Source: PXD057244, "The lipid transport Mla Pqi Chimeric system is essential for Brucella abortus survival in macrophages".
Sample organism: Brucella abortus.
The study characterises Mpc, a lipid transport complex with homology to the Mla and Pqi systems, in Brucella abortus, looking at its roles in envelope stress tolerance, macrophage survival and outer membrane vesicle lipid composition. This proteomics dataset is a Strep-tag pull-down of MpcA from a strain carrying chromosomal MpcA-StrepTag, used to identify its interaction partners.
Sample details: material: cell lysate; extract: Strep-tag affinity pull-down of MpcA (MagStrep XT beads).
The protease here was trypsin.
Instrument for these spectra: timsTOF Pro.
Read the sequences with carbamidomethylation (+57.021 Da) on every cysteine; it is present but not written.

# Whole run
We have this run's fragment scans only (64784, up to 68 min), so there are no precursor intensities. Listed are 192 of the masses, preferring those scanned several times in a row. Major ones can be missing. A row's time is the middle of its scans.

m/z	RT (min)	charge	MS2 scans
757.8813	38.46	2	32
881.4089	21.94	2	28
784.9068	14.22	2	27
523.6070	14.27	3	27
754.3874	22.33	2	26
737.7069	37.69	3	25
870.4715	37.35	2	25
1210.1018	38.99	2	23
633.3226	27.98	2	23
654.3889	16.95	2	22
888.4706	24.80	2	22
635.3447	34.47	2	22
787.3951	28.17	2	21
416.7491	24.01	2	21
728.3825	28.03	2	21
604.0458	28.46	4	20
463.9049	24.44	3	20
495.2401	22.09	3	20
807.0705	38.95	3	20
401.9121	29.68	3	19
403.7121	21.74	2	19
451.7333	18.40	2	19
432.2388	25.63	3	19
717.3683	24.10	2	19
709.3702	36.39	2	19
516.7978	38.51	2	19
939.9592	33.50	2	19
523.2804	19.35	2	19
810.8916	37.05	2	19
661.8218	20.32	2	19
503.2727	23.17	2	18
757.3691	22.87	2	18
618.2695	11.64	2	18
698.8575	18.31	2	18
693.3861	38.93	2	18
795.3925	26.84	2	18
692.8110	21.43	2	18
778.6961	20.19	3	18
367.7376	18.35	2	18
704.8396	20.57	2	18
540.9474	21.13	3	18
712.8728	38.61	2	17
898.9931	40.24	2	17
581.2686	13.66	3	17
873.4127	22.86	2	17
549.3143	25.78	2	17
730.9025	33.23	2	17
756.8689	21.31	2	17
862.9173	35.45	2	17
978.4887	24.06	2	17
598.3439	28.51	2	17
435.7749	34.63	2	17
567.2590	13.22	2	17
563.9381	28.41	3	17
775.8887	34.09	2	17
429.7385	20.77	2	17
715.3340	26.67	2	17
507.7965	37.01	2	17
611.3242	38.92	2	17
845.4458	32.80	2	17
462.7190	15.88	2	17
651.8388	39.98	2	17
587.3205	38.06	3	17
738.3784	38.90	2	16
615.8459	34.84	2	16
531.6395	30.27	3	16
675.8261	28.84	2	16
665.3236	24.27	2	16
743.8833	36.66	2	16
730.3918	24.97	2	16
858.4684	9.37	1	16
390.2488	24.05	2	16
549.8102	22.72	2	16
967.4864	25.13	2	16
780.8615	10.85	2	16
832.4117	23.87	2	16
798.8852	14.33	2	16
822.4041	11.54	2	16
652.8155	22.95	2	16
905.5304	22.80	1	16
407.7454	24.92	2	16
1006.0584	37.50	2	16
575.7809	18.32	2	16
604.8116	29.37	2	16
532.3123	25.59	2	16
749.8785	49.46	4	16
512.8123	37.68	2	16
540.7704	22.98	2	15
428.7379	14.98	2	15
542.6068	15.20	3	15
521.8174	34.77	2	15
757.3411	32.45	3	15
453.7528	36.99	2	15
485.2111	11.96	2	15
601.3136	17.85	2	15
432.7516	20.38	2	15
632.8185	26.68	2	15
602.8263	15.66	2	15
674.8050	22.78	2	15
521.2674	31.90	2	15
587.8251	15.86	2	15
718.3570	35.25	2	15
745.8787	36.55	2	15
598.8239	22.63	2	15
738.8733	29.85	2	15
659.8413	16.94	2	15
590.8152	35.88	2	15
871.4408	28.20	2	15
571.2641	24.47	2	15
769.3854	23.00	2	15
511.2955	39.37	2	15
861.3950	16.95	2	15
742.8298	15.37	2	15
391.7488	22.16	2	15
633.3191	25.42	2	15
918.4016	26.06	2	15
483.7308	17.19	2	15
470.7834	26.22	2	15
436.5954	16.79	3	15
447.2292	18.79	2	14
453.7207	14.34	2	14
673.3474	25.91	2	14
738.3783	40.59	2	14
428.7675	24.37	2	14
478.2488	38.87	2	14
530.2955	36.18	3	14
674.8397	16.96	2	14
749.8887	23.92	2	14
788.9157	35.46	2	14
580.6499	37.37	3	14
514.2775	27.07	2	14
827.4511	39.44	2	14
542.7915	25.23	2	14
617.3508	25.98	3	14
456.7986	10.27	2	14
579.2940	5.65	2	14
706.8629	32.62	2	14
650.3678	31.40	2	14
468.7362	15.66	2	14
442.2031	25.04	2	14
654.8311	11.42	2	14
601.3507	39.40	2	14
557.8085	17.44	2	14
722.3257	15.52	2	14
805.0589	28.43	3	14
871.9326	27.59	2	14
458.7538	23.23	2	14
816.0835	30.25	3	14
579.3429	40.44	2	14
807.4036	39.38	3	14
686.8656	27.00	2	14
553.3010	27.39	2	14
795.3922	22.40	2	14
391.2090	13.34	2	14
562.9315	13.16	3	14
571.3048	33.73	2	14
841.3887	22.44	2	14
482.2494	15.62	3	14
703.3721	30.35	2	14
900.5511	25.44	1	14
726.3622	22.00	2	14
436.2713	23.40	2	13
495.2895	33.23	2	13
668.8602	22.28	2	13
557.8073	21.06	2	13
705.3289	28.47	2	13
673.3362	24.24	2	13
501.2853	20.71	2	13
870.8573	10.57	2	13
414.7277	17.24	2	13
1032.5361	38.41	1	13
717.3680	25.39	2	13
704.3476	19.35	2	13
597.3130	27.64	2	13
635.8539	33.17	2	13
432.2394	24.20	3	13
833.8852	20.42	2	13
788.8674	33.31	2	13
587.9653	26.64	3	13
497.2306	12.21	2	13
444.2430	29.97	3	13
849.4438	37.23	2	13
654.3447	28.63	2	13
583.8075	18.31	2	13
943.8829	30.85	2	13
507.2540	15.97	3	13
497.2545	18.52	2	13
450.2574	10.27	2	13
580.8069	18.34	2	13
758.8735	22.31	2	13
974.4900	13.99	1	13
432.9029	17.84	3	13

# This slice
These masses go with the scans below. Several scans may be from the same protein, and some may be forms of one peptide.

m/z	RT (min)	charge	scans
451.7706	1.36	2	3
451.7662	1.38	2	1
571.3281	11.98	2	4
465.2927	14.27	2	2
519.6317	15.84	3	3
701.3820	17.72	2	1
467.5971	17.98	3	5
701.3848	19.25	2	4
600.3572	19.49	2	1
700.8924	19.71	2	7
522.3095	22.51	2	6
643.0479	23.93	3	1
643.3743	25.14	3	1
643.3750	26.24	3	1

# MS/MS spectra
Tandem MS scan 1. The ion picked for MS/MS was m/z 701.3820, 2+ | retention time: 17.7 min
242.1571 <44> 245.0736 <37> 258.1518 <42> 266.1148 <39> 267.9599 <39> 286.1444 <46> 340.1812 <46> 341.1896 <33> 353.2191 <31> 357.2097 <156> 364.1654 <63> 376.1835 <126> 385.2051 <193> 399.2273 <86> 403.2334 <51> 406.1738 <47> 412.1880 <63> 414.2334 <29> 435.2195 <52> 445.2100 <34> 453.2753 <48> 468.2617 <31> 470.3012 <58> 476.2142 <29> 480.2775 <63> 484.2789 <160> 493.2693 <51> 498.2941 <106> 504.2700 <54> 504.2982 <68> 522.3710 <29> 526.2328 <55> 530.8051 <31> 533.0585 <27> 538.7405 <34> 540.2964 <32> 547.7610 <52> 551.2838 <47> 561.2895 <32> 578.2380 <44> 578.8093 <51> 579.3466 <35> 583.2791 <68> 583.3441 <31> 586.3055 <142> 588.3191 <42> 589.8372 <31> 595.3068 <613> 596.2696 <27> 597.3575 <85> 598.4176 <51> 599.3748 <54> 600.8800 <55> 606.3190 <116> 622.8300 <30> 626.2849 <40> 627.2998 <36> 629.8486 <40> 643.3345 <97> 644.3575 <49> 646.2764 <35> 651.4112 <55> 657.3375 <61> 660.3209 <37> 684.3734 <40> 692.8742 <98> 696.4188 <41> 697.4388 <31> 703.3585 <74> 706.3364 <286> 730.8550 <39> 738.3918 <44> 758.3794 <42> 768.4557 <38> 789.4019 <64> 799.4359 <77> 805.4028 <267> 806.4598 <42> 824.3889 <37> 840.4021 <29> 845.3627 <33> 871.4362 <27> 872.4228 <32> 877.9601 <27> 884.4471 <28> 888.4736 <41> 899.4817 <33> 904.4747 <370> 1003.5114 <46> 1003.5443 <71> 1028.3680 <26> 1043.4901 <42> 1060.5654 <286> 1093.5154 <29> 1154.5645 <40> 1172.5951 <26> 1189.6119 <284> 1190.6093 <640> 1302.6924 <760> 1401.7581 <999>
Annotated peaks:
376.1835: y3
706.3364: y6
805.4028: y7
904.4747: y8
1003.5443: y9
1060.5654: y10
1189.6119: y11
595.3068: y11^2
1302.6924: y12
399.2273: b4
498.2941: b5
597.3575: b6
493.2693: y9-H2O^2
1172.5951: y11-NH3
586.3055: y11-H2O^2
643.3345: y12-NH3^2
480.2775: b5-H2O
579.3466: b6-H2O
470.3012: a5
692.8742: precursor-NH3^2
1401.7581: precursor
Proposed peptides:
- VLQ[+0.9840]GVVVSDKNDK (confidence 99%)
From: Small ribosomal subunit protein uS17 (rpsQ, Q57CR7)

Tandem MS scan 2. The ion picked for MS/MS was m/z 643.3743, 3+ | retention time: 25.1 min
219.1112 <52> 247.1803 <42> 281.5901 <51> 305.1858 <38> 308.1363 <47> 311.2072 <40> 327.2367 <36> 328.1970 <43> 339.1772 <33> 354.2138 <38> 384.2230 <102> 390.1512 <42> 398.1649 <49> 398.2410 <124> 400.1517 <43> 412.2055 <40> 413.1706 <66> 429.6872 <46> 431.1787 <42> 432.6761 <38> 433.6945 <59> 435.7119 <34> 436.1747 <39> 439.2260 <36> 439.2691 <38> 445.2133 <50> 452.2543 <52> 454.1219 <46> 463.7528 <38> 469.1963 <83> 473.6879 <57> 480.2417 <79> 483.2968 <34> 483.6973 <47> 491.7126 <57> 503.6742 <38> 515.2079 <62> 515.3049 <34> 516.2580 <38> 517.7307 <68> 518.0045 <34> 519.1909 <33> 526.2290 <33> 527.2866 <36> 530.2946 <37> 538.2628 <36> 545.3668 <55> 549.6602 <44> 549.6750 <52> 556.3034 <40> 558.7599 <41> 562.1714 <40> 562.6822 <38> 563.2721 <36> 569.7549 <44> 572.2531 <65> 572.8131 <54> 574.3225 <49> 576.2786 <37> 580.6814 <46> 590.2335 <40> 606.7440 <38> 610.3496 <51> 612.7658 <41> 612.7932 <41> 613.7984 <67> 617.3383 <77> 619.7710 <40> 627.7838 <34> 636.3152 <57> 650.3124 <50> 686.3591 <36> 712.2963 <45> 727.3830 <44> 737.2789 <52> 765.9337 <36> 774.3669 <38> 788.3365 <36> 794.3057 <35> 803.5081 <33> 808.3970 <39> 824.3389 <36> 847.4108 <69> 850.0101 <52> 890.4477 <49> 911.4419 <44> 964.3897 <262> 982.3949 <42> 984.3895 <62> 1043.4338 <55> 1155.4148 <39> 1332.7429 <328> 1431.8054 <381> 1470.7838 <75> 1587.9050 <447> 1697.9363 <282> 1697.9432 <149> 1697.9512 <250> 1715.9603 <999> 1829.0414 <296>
Annotated peaks:
545.3668: y5
617.3383: y11^2
1332.7429: y12
1431.8054: y13
765.9337: y14^2
1587.9050: y15
1715.9603: y16
1829.0414: y17
610.3496: y17^3
398.2410: b4
1697.9432: y16-H2O
384.2230: int(QGVV)
Proposed peptides:
- VLQGVVVSDKN[+0.9840]DKTVVVK (confidence 75%)
From: Small ribosomal subunit protein uS17 (rpsQ, Q57CR7), if the peptide is right

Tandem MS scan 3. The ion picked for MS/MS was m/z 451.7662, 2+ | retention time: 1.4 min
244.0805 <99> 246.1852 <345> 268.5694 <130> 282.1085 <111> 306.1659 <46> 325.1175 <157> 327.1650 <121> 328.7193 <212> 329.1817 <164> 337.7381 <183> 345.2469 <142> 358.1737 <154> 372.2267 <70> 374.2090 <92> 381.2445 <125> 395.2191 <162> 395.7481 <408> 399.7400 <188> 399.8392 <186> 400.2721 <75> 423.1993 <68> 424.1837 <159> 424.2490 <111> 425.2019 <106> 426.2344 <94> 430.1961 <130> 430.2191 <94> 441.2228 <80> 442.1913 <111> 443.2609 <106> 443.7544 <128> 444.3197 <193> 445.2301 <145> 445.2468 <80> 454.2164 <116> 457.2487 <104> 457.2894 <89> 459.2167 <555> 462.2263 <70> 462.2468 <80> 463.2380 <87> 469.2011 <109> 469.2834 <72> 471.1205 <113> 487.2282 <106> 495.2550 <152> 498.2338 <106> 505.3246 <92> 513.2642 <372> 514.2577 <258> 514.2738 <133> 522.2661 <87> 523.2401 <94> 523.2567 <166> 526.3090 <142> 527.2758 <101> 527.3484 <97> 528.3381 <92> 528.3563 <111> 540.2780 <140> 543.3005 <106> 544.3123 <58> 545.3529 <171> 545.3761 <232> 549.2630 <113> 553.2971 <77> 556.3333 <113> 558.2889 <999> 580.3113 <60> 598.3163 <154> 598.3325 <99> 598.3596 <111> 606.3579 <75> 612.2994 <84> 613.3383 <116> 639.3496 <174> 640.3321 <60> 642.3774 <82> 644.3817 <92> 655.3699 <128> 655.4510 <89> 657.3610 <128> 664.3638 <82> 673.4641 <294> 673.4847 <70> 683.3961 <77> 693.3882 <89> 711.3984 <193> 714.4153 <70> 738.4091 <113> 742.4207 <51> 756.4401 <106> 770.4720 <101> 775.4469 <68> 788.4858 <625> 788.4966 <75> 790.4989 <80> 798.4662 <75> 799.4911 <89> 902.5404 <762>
Annotated peaks:
246.1852: y2
345.2469: y3
444.3197: y4
545.3761: y5
673.4641: y6
788.4858: y7
358.1737: b3
459.2167: b4
558.2889: b5
657.3610: b6
329.1817: b6^2
756.4401: b7
527.3484: y5-H2O
528.3381: y5-NH3
655.4510: y6-H2O
328.7193: y6-NH3^2
770.4720: y7-H2O
442.1913: b4-NH3
540.2780: b5-H2O
639.3496: b6-H2O
640.3321: b6-NH3
738.4091: b7-H2O
443.2609: precursor-NH3^2
902.5404: precursor
Proposed peptides:
- NDKTVVVK (confidence 90%)
From: Small ribosomal subunit protein uS17 (rpsQ, Q57CR7)

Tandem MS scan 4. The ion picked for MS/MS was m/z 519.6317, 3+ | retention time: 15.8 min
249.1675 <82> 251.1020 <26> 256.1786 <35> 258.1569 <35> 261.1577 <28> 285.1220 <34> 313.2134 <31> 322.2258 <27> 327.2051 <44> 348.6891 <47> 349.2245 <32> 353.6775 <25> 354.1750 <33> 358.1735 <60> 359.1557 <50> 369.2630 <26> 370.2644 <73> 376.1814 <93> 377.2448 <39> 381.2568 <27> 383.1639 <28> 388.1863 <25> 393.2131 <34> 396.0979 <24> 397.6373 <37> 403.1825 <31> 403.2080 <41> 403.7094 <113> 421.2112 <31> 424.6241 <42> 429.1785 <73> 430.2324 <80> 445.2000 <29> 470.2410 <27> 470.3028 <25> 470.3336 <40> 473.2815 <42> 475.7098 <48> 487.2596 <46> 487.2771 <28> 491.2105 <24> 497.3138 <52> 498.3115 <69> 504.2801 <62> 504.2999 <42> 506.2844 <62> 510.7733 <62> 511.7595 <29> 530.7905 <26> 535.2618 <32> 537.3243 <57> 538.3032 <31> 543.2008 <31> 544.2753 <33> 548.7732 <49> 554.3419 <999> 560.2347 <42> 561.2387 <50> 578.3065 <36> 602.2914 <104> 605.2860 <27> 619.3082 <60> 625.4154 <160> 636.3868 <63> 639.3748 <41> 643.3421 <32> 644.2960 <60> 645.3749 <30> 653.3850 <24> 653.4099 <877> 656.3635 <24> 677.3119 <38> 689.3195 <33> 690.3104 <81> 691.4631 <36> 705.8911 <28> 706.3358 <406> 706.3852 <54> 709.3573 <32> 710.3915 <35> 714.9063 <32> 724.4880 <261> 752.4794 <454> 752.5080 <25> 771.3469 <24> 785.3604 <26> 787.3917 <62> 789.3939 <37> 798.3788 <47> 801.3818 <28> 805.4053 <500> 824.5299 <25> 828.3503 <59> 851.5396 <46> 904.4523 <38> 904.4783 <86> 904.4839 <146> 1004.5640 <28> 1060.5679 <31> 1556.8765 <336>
Against scan 1, this peptide measures about 155.12 Da heavier. Recurring here: scan 1's y3, y6, y7, y8 and y10. Moved by the same mass: that scan's b4 to 554.3419 (b5 here), b5 to 653.4099 (b6 here), b6 to 752.4794 (b7 here).
Annotated peaks:
376.1814: y3
504.2801: y4
619.3082: y5
706.3358: y6
353.6775: y6^2
805.4053: y7
403.2080: y7^2
904.4783: y8
1060.5679: y10
530.7905: y10^2
256.1786: b2
369.2630: b3
497.3138: b4
249.1675: b4^2
554.3419: b5
653.4099: b6
327.2051: b6^2
752.4794: b7
851.5396: b8
705.8911: b13^2
358.1735: y3-H2O
359.1557: y3-NH3
487.2596: y4-NH3
689.3195: y6-NH3
787.3917: y7-H2O
537.3243: b5-NH3
636.3868: b6-NH3
639.3748: b12-H2O^2
625.4154: a6
724.4880: a7
1556.8765: precursor
430.2324: int(VSDK)
Proposed peptides:
- RVLQGVVVSDKNDK (confidence 99%)
From: Small ribosomal subunit protein uS17 (rpsQ, Q57CR7)

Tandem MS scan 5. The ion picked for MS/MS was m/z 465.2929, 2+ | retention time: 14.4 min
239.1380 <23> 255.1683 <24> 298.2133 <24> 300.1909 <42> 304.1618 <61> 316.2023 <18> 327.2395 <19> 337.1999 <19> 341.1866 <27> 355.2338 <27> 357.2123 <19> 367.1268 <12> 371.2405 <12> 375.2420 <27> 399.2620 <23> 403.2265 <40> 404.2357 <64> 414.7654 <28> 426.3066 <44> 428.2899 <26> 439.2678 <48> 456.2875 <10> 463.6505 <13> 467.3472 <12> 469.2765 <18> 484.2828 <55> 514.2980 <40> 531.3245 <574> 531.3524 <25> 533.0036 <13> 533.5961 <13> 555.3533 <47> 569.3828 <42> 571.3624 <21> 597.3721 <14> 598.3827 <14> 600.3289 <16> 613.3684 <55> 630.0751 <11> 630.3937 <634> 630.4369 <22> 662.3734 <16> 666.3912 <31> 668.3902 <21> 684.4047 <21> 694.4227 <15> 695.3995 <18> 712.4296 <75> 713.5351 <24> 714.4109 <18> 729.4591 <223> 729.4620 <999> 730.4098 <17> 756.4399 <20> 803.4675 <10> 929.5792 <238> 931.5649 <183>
Annotated peaks:
304.1618: y2
403.2265: y3
531.3245: y4
630.3937: y5
729.4620: y6
414.7654: y7^2
300.1909: b3
399.2620: b4
514.2980: y4-NH3
613.3684: y5-NH3
712.4296: y6-NH3
456.2875: precursor-H2O^2
929.5792: precursor
298.2133: int(VVV)
327.2395: int(VVK)
357.2123: int(KVE)
426.3066: int(VVVK)
Proposed peptides:
- TVVVKVER (confidence 99%)
From: Small ribosomal subunit protein uS17 (rpsQ, Q57CR7)

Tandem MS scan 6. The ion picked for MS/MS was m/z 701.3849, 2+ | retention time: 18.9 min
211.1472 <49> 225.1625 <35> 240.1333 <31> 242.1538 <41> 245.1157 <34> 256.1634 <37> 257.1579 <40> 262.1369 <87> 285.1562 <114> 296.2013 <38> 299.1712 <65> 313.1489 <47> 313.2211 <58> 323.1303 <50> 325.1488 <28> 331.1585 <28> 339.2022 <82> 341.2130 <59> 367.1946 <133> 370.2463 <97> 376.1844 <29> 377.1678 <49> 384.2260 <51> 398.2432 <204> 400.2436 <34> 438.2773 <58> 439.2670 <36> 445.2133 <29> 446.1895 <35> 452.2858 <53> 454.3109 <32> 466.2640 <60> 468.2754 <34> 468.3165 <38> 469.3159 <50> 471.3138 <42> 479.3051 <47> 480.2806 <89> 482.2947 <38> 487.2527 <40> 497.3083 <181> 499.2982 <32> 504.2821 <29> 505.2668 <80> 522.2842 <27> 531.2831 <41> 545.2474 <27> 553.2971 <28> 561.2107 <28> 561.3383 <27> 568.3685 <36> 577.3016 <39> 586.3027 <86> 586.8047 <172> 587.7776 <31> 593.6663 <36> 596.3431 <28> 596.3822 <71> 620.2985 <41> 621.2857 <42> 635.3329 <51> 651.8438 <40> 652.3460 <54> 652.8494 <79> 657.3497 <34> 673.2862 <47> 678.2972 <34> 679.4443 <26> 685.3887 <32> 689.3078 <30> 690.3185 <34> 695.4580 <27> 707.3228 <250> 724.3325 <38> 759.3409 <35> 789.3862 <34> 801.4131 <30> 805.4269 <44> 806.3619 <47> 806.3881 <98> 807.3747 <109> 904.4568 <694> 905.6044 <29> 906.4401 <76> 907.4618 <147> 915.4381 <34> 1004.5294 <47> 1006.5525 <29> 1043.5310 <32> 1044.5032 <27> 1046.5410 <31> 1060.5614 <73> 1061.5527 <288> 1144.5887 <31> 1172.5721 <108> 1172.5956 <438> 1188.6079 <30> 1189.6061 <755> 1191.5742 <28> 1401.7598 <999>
Annotated peaks:
262.1369: y2
377.1678: y3
505.2668: y4
620.2985: y5
707.3228: y6
806.3881: y7
1004.5294: y9
1061.5527: y10
531.2831: y10^2
1189.6061: y11
651.8438: y12^2
341.2130: b3
398.2432: b4
497.3083: b5
596.3822: b6
695.4580: b7
245.1157: y2-NH3
487.2527: y4-H2O
689.3078: y6-H2O
1043.5310: y10-H2O
1044.5032: y10-NH3
1172.5721: y11-NH3
586.3027: y11-H2O^2
586.8047: y11-NH3^2
479.3051: b5-H2O
480.2806: b5-NH3
313.2211: a3
370.2463: a4
469.3159: a5
1401.7598: precursor
285.1562: int(QGV)
299.1712: int(LQG)
384.2260: int(QGVV)
446.1895: int(SDKN[+0.9840])
652.3460: y12^2+i
652.8494: y12^2+2i
Proposed peptides:
- VLQGVVVSDKN[+0.9840]DK (confidence 95%)
From: Small ribosomal subunit protein uS17 (rpsQ, Q57CR7)

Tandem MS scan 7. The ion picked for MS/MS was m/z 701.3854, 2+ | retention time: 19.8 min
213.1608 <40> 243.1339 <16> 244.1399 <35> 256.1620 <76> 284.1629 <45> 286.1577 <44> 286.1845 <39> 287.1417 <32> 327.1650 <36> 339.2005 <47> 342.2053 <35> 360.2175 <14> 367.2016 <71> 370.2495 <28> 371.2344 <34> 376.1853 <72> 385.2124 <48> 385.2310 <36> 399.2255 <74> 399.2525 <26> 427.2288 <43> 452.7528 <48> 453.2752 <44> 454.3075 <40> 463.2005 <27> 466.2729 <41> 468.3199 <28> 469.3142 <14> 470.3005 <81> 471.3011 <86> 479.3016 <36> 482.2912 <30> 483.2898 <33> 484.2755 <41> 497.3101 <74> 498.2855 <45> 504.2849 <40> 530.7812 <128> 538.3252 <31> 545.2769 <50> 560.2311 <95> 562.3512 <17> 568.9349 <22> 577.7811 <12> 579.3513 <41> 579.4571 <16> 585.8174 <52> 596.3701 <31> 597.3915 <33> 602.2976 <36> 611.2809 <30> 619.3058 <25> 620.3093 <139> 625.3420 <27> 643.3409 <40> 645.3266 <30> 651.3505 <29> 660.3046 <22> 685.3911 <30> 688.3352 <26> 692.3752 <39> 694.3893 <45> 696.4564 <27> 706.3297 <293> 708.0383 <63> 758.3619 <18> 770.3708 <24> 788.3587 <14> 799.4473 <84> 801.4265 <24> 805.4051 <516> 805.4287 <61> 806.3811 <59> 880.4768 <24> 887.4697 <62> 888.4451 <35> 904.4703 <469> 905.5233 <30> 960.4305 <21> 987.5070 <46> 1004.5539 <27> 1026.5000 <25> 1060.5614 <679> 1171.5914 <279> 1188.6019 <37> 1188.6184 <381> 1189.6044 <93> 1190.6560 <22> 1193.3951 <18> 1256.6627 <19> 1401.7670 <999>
Same precursor as scan 1, but 2 min later. Recurring here: scan 1's b4, b5, y3, y6, y7, y8, y10 and y11.
Annotated peaks:
376.1853: y3
504.2849: y4
619.3058: y5
706.3297: y6
805.4051: y7
904.4703: y8
1060.5614: y10
530.7812: y10^2
1189.6044: y11
213.1608: b2
342.2053: b3
399.2255: b4
498.2855: b5
688.3352: y6-H2O
1171.5914: y11-H2O
643.3409: y12-NH3^2
579.3513: b6-H2O
880.4768: b9-H2O
470.3005: a5
692.3752: precursor-H2O^2
1401.7670: precursor
243.1339: int(LQ[+0.9840])
Proposed peptides:
- VLQ[+0.9840]GVVVSDKNDK (confidence 65%)
- VLQGVVVSDKNDK with an M+1 precursor (confidence 25%)
From: Small ribosomal subunit protein uS17 (rpsQ, Q57CR7)

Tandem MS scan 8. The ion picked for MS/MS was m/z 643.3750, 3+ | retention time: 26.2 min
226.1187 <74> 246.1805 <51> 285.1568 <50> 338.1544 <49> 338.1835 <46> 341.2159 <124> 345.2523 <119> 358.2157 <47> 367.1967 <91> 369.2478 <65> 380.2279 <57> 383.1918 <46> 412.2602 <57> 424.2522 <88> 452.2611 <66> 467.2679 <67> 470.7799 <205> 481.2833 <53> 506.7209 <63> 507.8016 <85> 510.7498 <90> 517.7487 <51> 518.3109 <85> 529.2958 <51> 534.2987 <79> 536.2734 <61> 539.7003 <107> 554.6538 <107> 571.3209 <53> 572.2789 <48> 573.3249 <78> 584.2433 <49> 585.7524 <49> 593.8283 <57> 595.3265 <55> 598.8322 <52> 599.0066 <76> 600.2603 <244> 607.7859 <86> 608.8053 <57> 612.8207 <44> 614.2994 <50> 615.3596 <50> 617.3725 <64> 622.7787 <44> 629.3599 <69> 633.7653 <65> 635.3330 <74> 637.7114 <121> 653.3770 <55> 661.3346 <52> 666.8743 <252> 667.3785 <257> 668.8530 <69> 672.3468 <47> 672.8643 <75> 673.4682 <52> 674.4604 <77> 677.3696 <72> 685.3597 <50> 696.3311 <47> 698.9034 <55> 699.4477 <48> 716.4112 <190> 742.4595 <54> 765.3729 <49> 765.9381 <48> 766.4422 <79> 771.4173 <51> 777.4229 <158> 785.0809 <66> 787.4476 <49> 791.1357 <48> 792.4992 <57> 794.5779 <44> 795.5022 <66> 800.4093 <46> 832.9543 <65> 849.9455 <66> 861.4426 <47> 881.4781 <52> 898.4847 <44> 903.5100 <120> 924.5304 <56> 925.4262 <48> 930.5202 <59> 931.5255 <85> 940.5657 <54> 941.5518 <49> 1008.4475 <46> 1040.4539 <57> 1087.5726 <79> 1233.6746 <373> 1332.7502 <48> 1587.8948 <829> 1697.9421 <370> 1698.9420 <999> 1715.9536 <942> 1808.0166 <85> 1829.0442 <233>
Relative to scan 6, the neutral mass is about 526.35 Da heavier. The peaks in common include scan 6's b3. Moved by the same mass: that scan's y3 to 903.5100 (y8 here), y6 to 1233.6746 (y11 here), y7 to 1332.7502 (y12 here), y10 to 1587.8948 (y15 here), y11 to 1715.9536 (y16 here).
Annotated peaks:
246.1805: y2
345.2523: y3
673.4682: y6
903.5100: y8
452.2611: y8^2
1233.6746: y11
1332.7502: y12
666.8743: y12^2
716.4112: y13^2
765.9381: y14^2
1587.8948: y15
1715.9536: y16
1829.0442: y17
341.2159: b3
507.8016: y9-NH3^2
1697.9421: y16-H2O
1698.9420: y16-NH3
380.2279: b4-H2O
832.9543: b16-H2O^2
285.1568: int(QGV)
667.3785: y12^2+i
766.4422: y14^2+i
Proposed peptides:
- VLQGVVVSDKN[+0.9840]DKTVVVK (confidence 95%)
From: Small ribosomal subunit protein uS17 (rpsQ, Q57CR7)

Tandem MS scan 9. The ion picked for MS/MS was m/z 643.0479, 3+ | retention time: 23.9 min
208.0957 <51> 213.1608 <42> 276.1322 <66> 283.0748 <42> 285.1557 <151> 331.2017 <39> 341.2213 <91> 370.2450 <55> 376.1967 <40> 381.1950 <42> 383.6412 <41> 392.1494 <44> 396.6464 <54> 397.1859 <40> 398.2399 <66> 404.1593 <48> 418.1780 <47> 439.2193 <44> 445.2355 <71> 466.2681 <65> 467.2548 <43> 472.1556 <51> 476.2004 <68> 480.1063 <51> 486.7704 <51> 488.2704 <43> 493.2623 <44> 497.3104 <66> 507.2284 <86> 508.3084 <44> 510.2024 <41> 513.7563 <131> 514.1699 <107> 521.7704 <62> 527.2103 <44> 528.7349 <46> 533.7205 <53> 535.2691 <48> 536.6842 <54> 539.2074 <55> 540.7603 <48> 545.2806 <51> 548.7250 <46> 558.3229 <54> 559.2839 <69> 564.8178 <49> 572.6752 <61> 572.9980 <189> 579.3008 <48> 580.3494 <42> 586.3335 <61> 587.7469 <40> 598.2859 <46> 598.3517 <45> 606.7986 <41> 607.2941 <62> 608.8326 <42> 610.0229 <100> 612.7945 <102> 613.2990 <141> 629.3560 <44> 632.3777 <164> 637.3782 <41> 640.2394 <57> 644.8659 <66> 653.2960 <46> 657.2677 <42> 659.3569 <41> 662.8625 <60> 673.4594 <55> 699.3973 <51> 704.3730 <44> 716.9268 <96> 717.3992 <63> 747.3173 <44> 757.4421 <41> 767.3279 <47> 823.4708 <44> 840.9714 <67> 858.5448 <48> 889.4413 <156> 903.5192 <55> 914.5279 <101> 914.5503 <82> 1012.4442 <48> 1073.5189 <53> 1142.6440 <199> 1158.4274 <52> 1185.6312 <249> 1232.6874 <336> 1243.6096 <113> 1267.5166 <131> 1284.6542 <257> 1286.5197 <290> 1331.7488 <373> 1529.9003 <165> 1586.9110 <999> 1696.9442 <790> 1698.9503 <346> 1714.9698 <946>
Relative to scan 8, this peptide measures about 0.98 Da lighter. The peaks in common include scan 8's b3 and y6. Moved by the same mass: scan 8's y11 to 1232.6874, y12 to 1331.7488, y15 to 1586.9110, y16 to 1714.9698.
Annotated peaks:
673.4594: y6
1232.6874: y11
1331.7488: y12
1529.9003: y14
1586.9110: y15
1714.9698: y16
914.5279: y17^2
610.0229: y17^3
213.1608: b2
341.2213: b3
398.2399: b4
497.3104: b5
564.8178: y10-NH3^2
1696.9442: y16-H2O
370.2450: a4
637.3782: precursor-NH3^3
285.1557: int(QGV)
Proposed peptides:
- VLQGVVVSDKNDKTVVVK (confidence 90%)
From: Small ribosomal subunit protein uS17 (rpsQ, Q57CR7)

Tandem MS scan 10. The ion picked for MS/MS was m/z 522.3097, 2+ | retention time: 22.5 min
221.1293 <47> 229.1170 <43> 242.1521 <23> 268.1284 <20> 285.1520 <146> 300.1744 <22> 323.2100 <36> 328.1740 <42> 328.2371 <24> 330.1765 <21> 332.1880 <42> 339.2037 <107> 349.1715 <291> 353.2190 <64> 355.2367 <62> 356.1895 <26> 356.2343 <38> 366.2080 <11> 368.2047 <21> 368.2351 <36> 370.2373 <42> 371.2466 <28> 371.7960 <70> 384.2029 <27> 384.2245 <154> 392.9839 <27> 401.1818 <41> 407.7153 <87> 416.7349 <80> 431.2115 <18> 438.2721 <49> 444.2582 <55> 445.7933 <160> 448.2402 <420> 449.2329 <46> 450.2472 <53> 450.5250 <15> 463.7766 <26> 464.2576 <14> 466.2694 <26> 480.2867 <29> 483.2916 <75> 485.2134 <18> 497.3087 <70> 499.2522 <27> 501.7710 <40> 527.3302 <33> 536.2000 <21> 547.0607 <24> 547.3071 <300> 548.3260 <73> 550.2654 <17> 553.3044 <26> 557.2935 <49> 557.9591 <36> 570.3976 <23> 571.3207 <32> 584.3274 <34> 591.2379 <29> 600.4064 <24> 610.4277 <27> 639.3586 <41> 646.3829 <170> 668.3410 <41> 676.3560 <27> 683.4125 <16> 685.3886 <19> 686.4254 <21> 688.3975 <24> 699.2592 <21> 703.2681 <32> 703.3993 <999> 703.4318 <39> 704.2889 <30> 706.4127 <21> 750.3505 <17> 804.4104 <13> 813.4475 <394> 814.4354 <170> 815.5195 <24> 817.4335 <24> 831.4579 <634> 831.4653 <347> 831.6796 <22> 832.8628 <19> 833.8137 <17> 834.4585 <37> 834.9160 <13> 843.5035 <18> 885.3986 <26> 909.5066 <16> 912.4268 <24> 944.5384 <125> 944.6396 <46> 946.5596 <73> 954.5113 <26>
Against scan 9, the neutral mass is about 883.52 Da lighter. Shared peaks include scan 9's b5. Moved by the same mass: scan 9's y11 to 349.1715 (y3 here), y12 to 448.2402 (y4 here), y14 to 646.3829 (y6 here), y15 to 703.3993 (y7 here), y16 to 831.4579 (y8 here).
Annotated peaks:
349.1715: y3
448.2402: y4
547.3071: y5
646.3829: y6
703.3993: y7
831.4579: y8
944.5384: y9
497.3087: b5
431.2115: y4-NH3
685.3886: y7-H2O
813.4475: y8-H2O
814.4354: y8-NH3
407.7153: y8-NH3^2
464.2576: y9-NH3^2
323.2100: b3-H2O
480.2867: b5-NH3
242.1521: int(LQ)
355.2367: int(GVVV)
384.2245: int(QGVV)
Proposed peptides:
- VLQGVVVSDK (confidence 99%)
From: Small ribosomal subunit protein uS17 (rpsQ, Q57CR7)

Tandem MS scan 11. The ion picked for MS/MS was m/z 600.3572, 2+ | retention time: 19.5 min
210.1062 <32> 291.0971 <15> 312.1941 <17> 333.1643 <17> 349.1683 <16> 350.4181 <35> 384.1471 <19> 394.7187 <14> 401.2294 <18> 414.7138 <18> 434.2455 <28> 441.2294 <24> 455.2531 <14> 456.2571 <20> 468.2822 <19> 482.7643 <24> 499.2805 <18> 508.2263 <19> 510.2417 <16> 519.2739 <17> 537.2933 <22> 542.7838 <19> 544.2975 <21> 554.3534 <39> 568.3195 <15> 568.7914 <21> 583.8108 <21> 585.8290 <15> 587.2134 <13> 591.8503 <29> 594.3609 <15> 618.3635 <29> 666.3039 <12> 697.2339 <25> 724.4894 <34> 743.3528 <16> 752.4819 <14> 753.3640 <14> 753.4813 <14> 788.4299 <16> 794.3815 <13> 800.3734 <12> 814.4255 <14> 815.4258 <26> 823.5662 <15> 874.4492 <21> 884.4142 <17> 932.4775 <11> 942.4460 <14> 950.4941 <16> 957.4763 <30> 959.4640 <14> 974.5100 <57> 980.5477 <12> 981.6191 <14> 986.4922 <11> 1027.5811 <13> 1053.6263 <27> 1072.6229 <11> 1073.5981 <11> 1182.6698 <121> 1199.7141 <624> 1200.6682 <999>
Annotated peaks: no ion series assigned
Proposed peptides: unknown

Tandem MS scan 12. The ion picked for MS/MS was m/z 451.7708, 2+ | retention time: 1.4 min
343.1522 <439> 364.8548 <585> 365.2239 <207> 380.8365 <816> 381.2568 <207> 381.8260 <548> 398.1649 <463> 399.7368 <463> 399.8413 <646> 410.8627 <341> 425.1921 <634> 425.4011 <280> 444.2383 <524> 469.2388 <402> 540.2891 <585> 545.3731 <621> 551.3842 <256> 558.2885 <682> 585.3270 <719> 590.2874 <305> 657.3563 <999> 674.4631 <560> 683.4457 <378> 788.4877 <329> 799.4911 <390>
Same precursor as scan 3 and at about the same time. Shared peaks include scan 3's b5, b6, y5 and y7.
Annotated peaks:
545.3731: y5
788.4877: y7
558.2885: b5
657.3563: b6
Proposed peptides:
- NDKTVVVK (confidence 99%)
From: Small ribosomal subunit protein uS17 (rpsQ, Q57CR7)

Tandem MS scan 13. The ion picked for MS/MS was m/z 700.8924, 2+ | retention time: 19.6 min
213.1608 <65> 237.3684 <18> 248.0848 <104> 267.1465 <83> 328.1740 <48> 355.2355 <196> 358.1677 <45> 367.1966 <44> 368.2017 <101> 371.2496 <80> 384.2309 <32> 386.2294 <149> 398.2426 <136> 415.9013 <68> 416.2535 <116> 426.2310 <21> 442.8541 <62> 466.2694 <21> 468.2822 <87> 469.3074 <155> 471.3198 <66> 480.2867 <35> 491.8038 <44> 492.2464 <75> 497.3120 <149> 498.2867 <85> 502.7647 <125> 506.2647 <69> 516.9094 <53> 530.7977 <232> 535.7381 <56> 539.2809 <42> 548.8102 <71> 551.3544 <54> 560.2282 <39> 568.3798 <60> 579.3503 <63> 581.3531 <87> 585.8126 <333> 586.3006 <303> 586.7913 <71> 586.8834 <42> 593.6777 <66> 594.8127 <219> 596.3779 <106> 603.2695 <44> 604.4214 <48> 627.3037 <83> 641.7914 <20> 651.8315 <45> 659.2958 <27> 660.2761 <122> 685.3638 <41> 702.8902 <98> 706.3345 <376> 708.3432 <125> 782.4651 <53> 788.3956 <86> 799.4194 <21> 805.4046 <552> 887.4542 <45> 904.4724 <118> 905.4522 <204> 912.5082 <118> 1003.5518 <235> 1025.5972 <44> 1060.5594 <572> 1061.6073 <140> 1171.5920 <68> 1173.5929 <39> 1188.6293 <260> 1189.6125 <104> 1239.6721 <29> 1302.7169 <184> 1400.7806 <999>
Against scan 1, the neutral mass is about 0.98 Da lighter. The peaks in common include scan 1's y6, y7, y8, y9 and y10. Moved by the same mass, divided by the ion's charge: scan 1's b4 to 398.2426, b5 to 497.3120, b6 to 596.3779, y11 to 1188.6293, y11^2 to 594.8127.
Annotated peaks:
706.3345: y6
805.4046: y7
904.4724: y8
1003.5518: y9
1060.5594: y10
1188.6293: y11
594.8127: y11^2
213.1608: b2
398.2426: b4
497.3120: b5
596.3779: b6
782.4651: b8
1025.5972: b10
358.1677: y3-H2O
887.4542: y8-NH3
1171.5920: y11-NH3
585.8126: y11-H2O^2
586.3006: y11-NH3^2
480.2867: b5-NH3
579.3503: b6-NH3
568.3798: a6
1400.7806: precursor
355.2355: int(GVVV)
Proposed peptides:
- VLQGVVVSDKNDK (confidence 99%)
From: Small ribosomal subunit protein uS17 (rpsQ, Q57CR7)

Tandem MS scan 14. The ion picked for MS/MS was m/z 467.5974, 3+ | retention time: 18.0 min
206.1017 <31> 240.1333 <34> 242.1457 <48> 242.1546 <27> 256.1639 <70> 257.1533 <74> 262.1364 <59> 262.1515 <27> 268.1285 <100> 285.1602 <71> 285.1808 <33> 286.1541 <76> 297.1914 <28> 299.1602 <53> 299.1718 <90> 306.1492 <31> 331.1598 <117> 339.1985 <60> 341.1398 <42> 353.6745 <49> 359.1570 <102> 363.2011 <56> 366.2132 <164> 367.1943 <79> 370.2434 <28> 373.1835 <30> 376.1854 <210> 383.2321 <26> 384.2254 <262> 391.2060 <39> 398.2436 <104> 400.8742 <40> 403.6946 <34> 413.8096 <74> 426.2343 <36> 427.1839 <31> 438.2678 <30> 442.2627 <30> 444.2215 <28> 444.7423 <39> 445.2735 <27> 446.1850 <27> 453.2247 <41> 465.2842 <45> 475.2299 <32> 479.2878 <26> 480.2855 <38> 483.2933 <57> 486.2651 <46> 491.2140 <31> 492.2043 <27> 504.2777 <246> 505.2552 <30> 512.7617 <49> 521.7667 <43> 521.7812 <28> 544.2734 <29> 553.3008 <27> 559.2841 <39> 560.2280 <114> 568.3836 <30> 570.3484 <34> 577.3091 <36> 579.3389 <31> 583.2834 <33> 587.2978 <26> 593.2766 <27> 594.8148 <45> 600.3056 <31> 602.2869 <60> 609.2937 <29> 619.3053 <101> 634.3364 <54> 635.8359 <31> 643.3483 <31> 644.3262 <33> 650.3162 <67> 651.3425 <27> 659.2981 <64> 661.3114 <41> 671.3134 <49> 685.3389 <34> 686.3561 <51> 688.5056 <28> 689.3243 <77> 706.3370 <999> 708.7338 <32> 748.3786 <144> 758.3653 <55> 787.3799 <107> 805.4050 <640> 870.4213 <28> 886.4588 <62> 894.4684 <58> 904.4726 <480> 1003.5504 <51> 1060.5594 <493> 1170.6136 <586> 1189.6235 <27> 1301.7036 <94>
Same neutral mass as scan 13, at another charge, but 2 min earlier. Shared peaks include scan 13's b4, y6, y7, y8, y9, y10 and y11^2.
Annotated peaks:
262.1364: y2
376.1854: y3
504.2777: y4
619.3053: y5
706.3370: y6
353.6745: y6^2
805.4050: y7
904.4726: y8
1003.5504: y9
1060.5594: y10
594.8148: y11^2
1301.7036: y12
398.2436: b4
359.1570: y3-NH3
486.2651: y4-H2O
602.2869: y5-NH3
886.4588: y8-H2O
444.2215: y8-NH3^2
521.7812: y10-H2O^2
1170.6136: y11-H2O
480.2855: b5-NH3
370.2434: a4
256.1639: int(GVV)
299.1718: int(LQG)
331.1598: int(SDK)
384.2254: int(QGVV)
Proposed peptides:
- VLQGVVVSDKNDK (confidence 99%)
From: Small ribosomal subunit protein uS17 (rpsQ, Q57CR7)

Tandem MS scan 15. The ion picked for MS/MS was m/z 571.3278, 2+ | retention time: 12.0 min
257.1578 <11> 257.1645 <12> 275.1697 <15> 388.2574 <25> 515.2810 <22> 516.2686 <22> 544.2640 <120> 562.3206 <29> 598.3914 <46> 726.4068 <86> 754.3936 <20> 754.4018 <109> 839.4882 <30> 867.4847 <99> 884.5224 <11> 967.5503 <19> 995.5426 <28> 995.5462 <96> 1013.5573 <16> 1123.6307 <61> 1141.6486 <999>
Annotated peaks:
275.1697: y2
388.2574: y3
598.3914: y5
544.2640: b4
754.4018: b6
867.4847: b7
995.5426: b8
516.2686: a4
726.4068: a6
839.4882: a7
967.5503: a8
562.3206: precursor-H2O^2
1141.6486: precursor
Proposed peptides:
- RYSHPLLQK (confidence 99%)
From: Small ribosomal subunit protein uS17 (rpsQ, Q57CR7)

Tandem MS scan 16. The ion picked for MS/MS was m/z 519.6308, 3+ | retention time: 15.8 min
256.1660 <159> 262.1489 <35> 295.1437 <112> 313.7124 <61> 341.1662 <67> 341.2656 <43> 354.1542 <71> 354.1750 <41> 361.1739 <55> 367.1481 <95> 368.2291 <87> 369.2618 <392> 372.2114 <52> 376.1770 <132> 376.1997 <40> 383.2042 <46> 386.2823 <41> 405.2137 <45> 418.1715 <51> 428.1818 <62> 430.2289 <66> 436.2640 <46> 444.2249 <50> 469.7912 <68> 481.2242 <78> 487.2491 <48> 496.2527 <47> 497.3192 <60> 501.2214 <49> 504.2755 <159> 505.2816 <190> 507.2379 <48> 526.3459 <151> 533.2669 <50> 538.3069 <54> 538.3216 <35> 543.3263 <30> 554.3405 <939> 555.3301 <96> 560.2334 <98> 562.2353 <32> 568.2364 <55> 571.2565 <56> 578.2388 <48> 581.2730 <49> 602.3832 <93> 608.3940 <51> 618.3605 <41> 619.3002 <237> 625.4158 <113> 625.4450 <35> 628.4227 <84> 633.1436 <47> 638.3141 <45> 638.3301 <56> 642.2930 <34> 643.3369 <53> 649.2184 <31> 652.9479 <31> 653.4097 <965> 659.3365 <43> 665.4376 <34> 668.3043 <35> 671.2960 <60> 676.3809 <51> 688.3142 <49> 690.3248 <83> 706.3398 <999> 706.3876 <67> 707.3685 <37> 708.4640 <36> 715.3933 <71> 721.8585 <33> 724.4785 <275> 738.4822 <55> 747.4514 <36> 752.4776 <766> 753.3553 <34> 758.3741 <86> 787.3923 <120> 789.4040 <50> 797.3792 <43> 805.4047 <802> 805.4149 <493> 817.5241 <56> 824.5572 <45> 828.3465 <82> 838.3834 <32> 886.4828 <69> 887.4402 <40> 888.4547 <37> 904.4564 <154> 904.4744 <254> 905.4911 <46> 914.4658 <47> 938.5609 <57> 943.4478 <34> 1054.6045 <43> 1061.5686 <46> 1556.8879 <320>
Same precursor as scan 4 and at about the same time. Shared peaks include that scan's b6, b7, y3, y4, y5, y6, y7 and y8.
Annotated peaks:
376.1770: y3
504.2755: y4
619.3002: y5
706.3398: y6
805.4047: y7
904.4744: y8
369.2618: b3
497.3192: b4
554.3405: b5
653.4097: b6
752.4776: b7
938.5609: b9
469.7912: b9^2
487.2491: y4-NH3
688.3142: y6-H2O
787.3923: y7-H2O
887.4402: y8-NH3
444.2249: y8-NH3^2
368.2291: b7-NH3^2
341.2656: a3
526.3459: a5
625.4158: a6
724.4785: a7
256.1660: int(GVV)
430.2289: int(VSDK)
Proposed peptides:
- RVLQGVVVSDKNDK (confidence 99%)
From: Small ribosomal subunit protein uS17 (rpsQ, Q57CR7)

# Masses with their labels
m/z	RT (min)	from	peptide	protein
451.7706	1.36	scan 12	NDKTVVVK	rpsQ
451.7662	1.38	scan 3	NDKTVVVK	rpsQ
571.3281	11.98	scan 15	RYSHPLLQK	rpsQ
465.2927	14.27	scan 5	TVVVKVER	rpsQ
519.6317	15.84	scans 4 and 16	RVLQGVVVSDKNDK	rpsQ
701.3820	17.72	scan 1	VLQ[+0.9840]GVVVSDKNDK	rpsQ
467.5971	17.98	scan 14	VLQGVVVSDKNDK	rpsQ
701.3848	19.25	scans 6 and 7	VLQGVVVSDKN[+0.9840]DK	rpsQ
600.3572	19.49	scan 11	unlabelled	-
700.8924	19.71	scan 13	VLQGVVVSDKNDK	rpsQ
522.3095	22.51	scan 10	VLQGVVVSDK	rpsQ
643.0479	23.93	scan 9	VLQGVVVSDKNDKTVVVK	rpsQ
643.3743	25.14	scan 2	VLQGVVVSDKN[+0.9840]DKTVVVK (uncertain)	rpsQ, if the peptide is right
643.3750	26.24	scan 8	VLQGVVVSDKN[+0.9840]DKTVVVK	rpsQ

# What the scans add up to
- Scans 1, 3, 4, 5, 6, 7, 8, 9, 10, 12, 13, 14, 15 and 16: 7 peptides of Small ribosomal subunit protein uS17 (rpsQ, Q57CR7). These scans cover residues 4-34 of its 80 residues. Scan 2 may belong here too.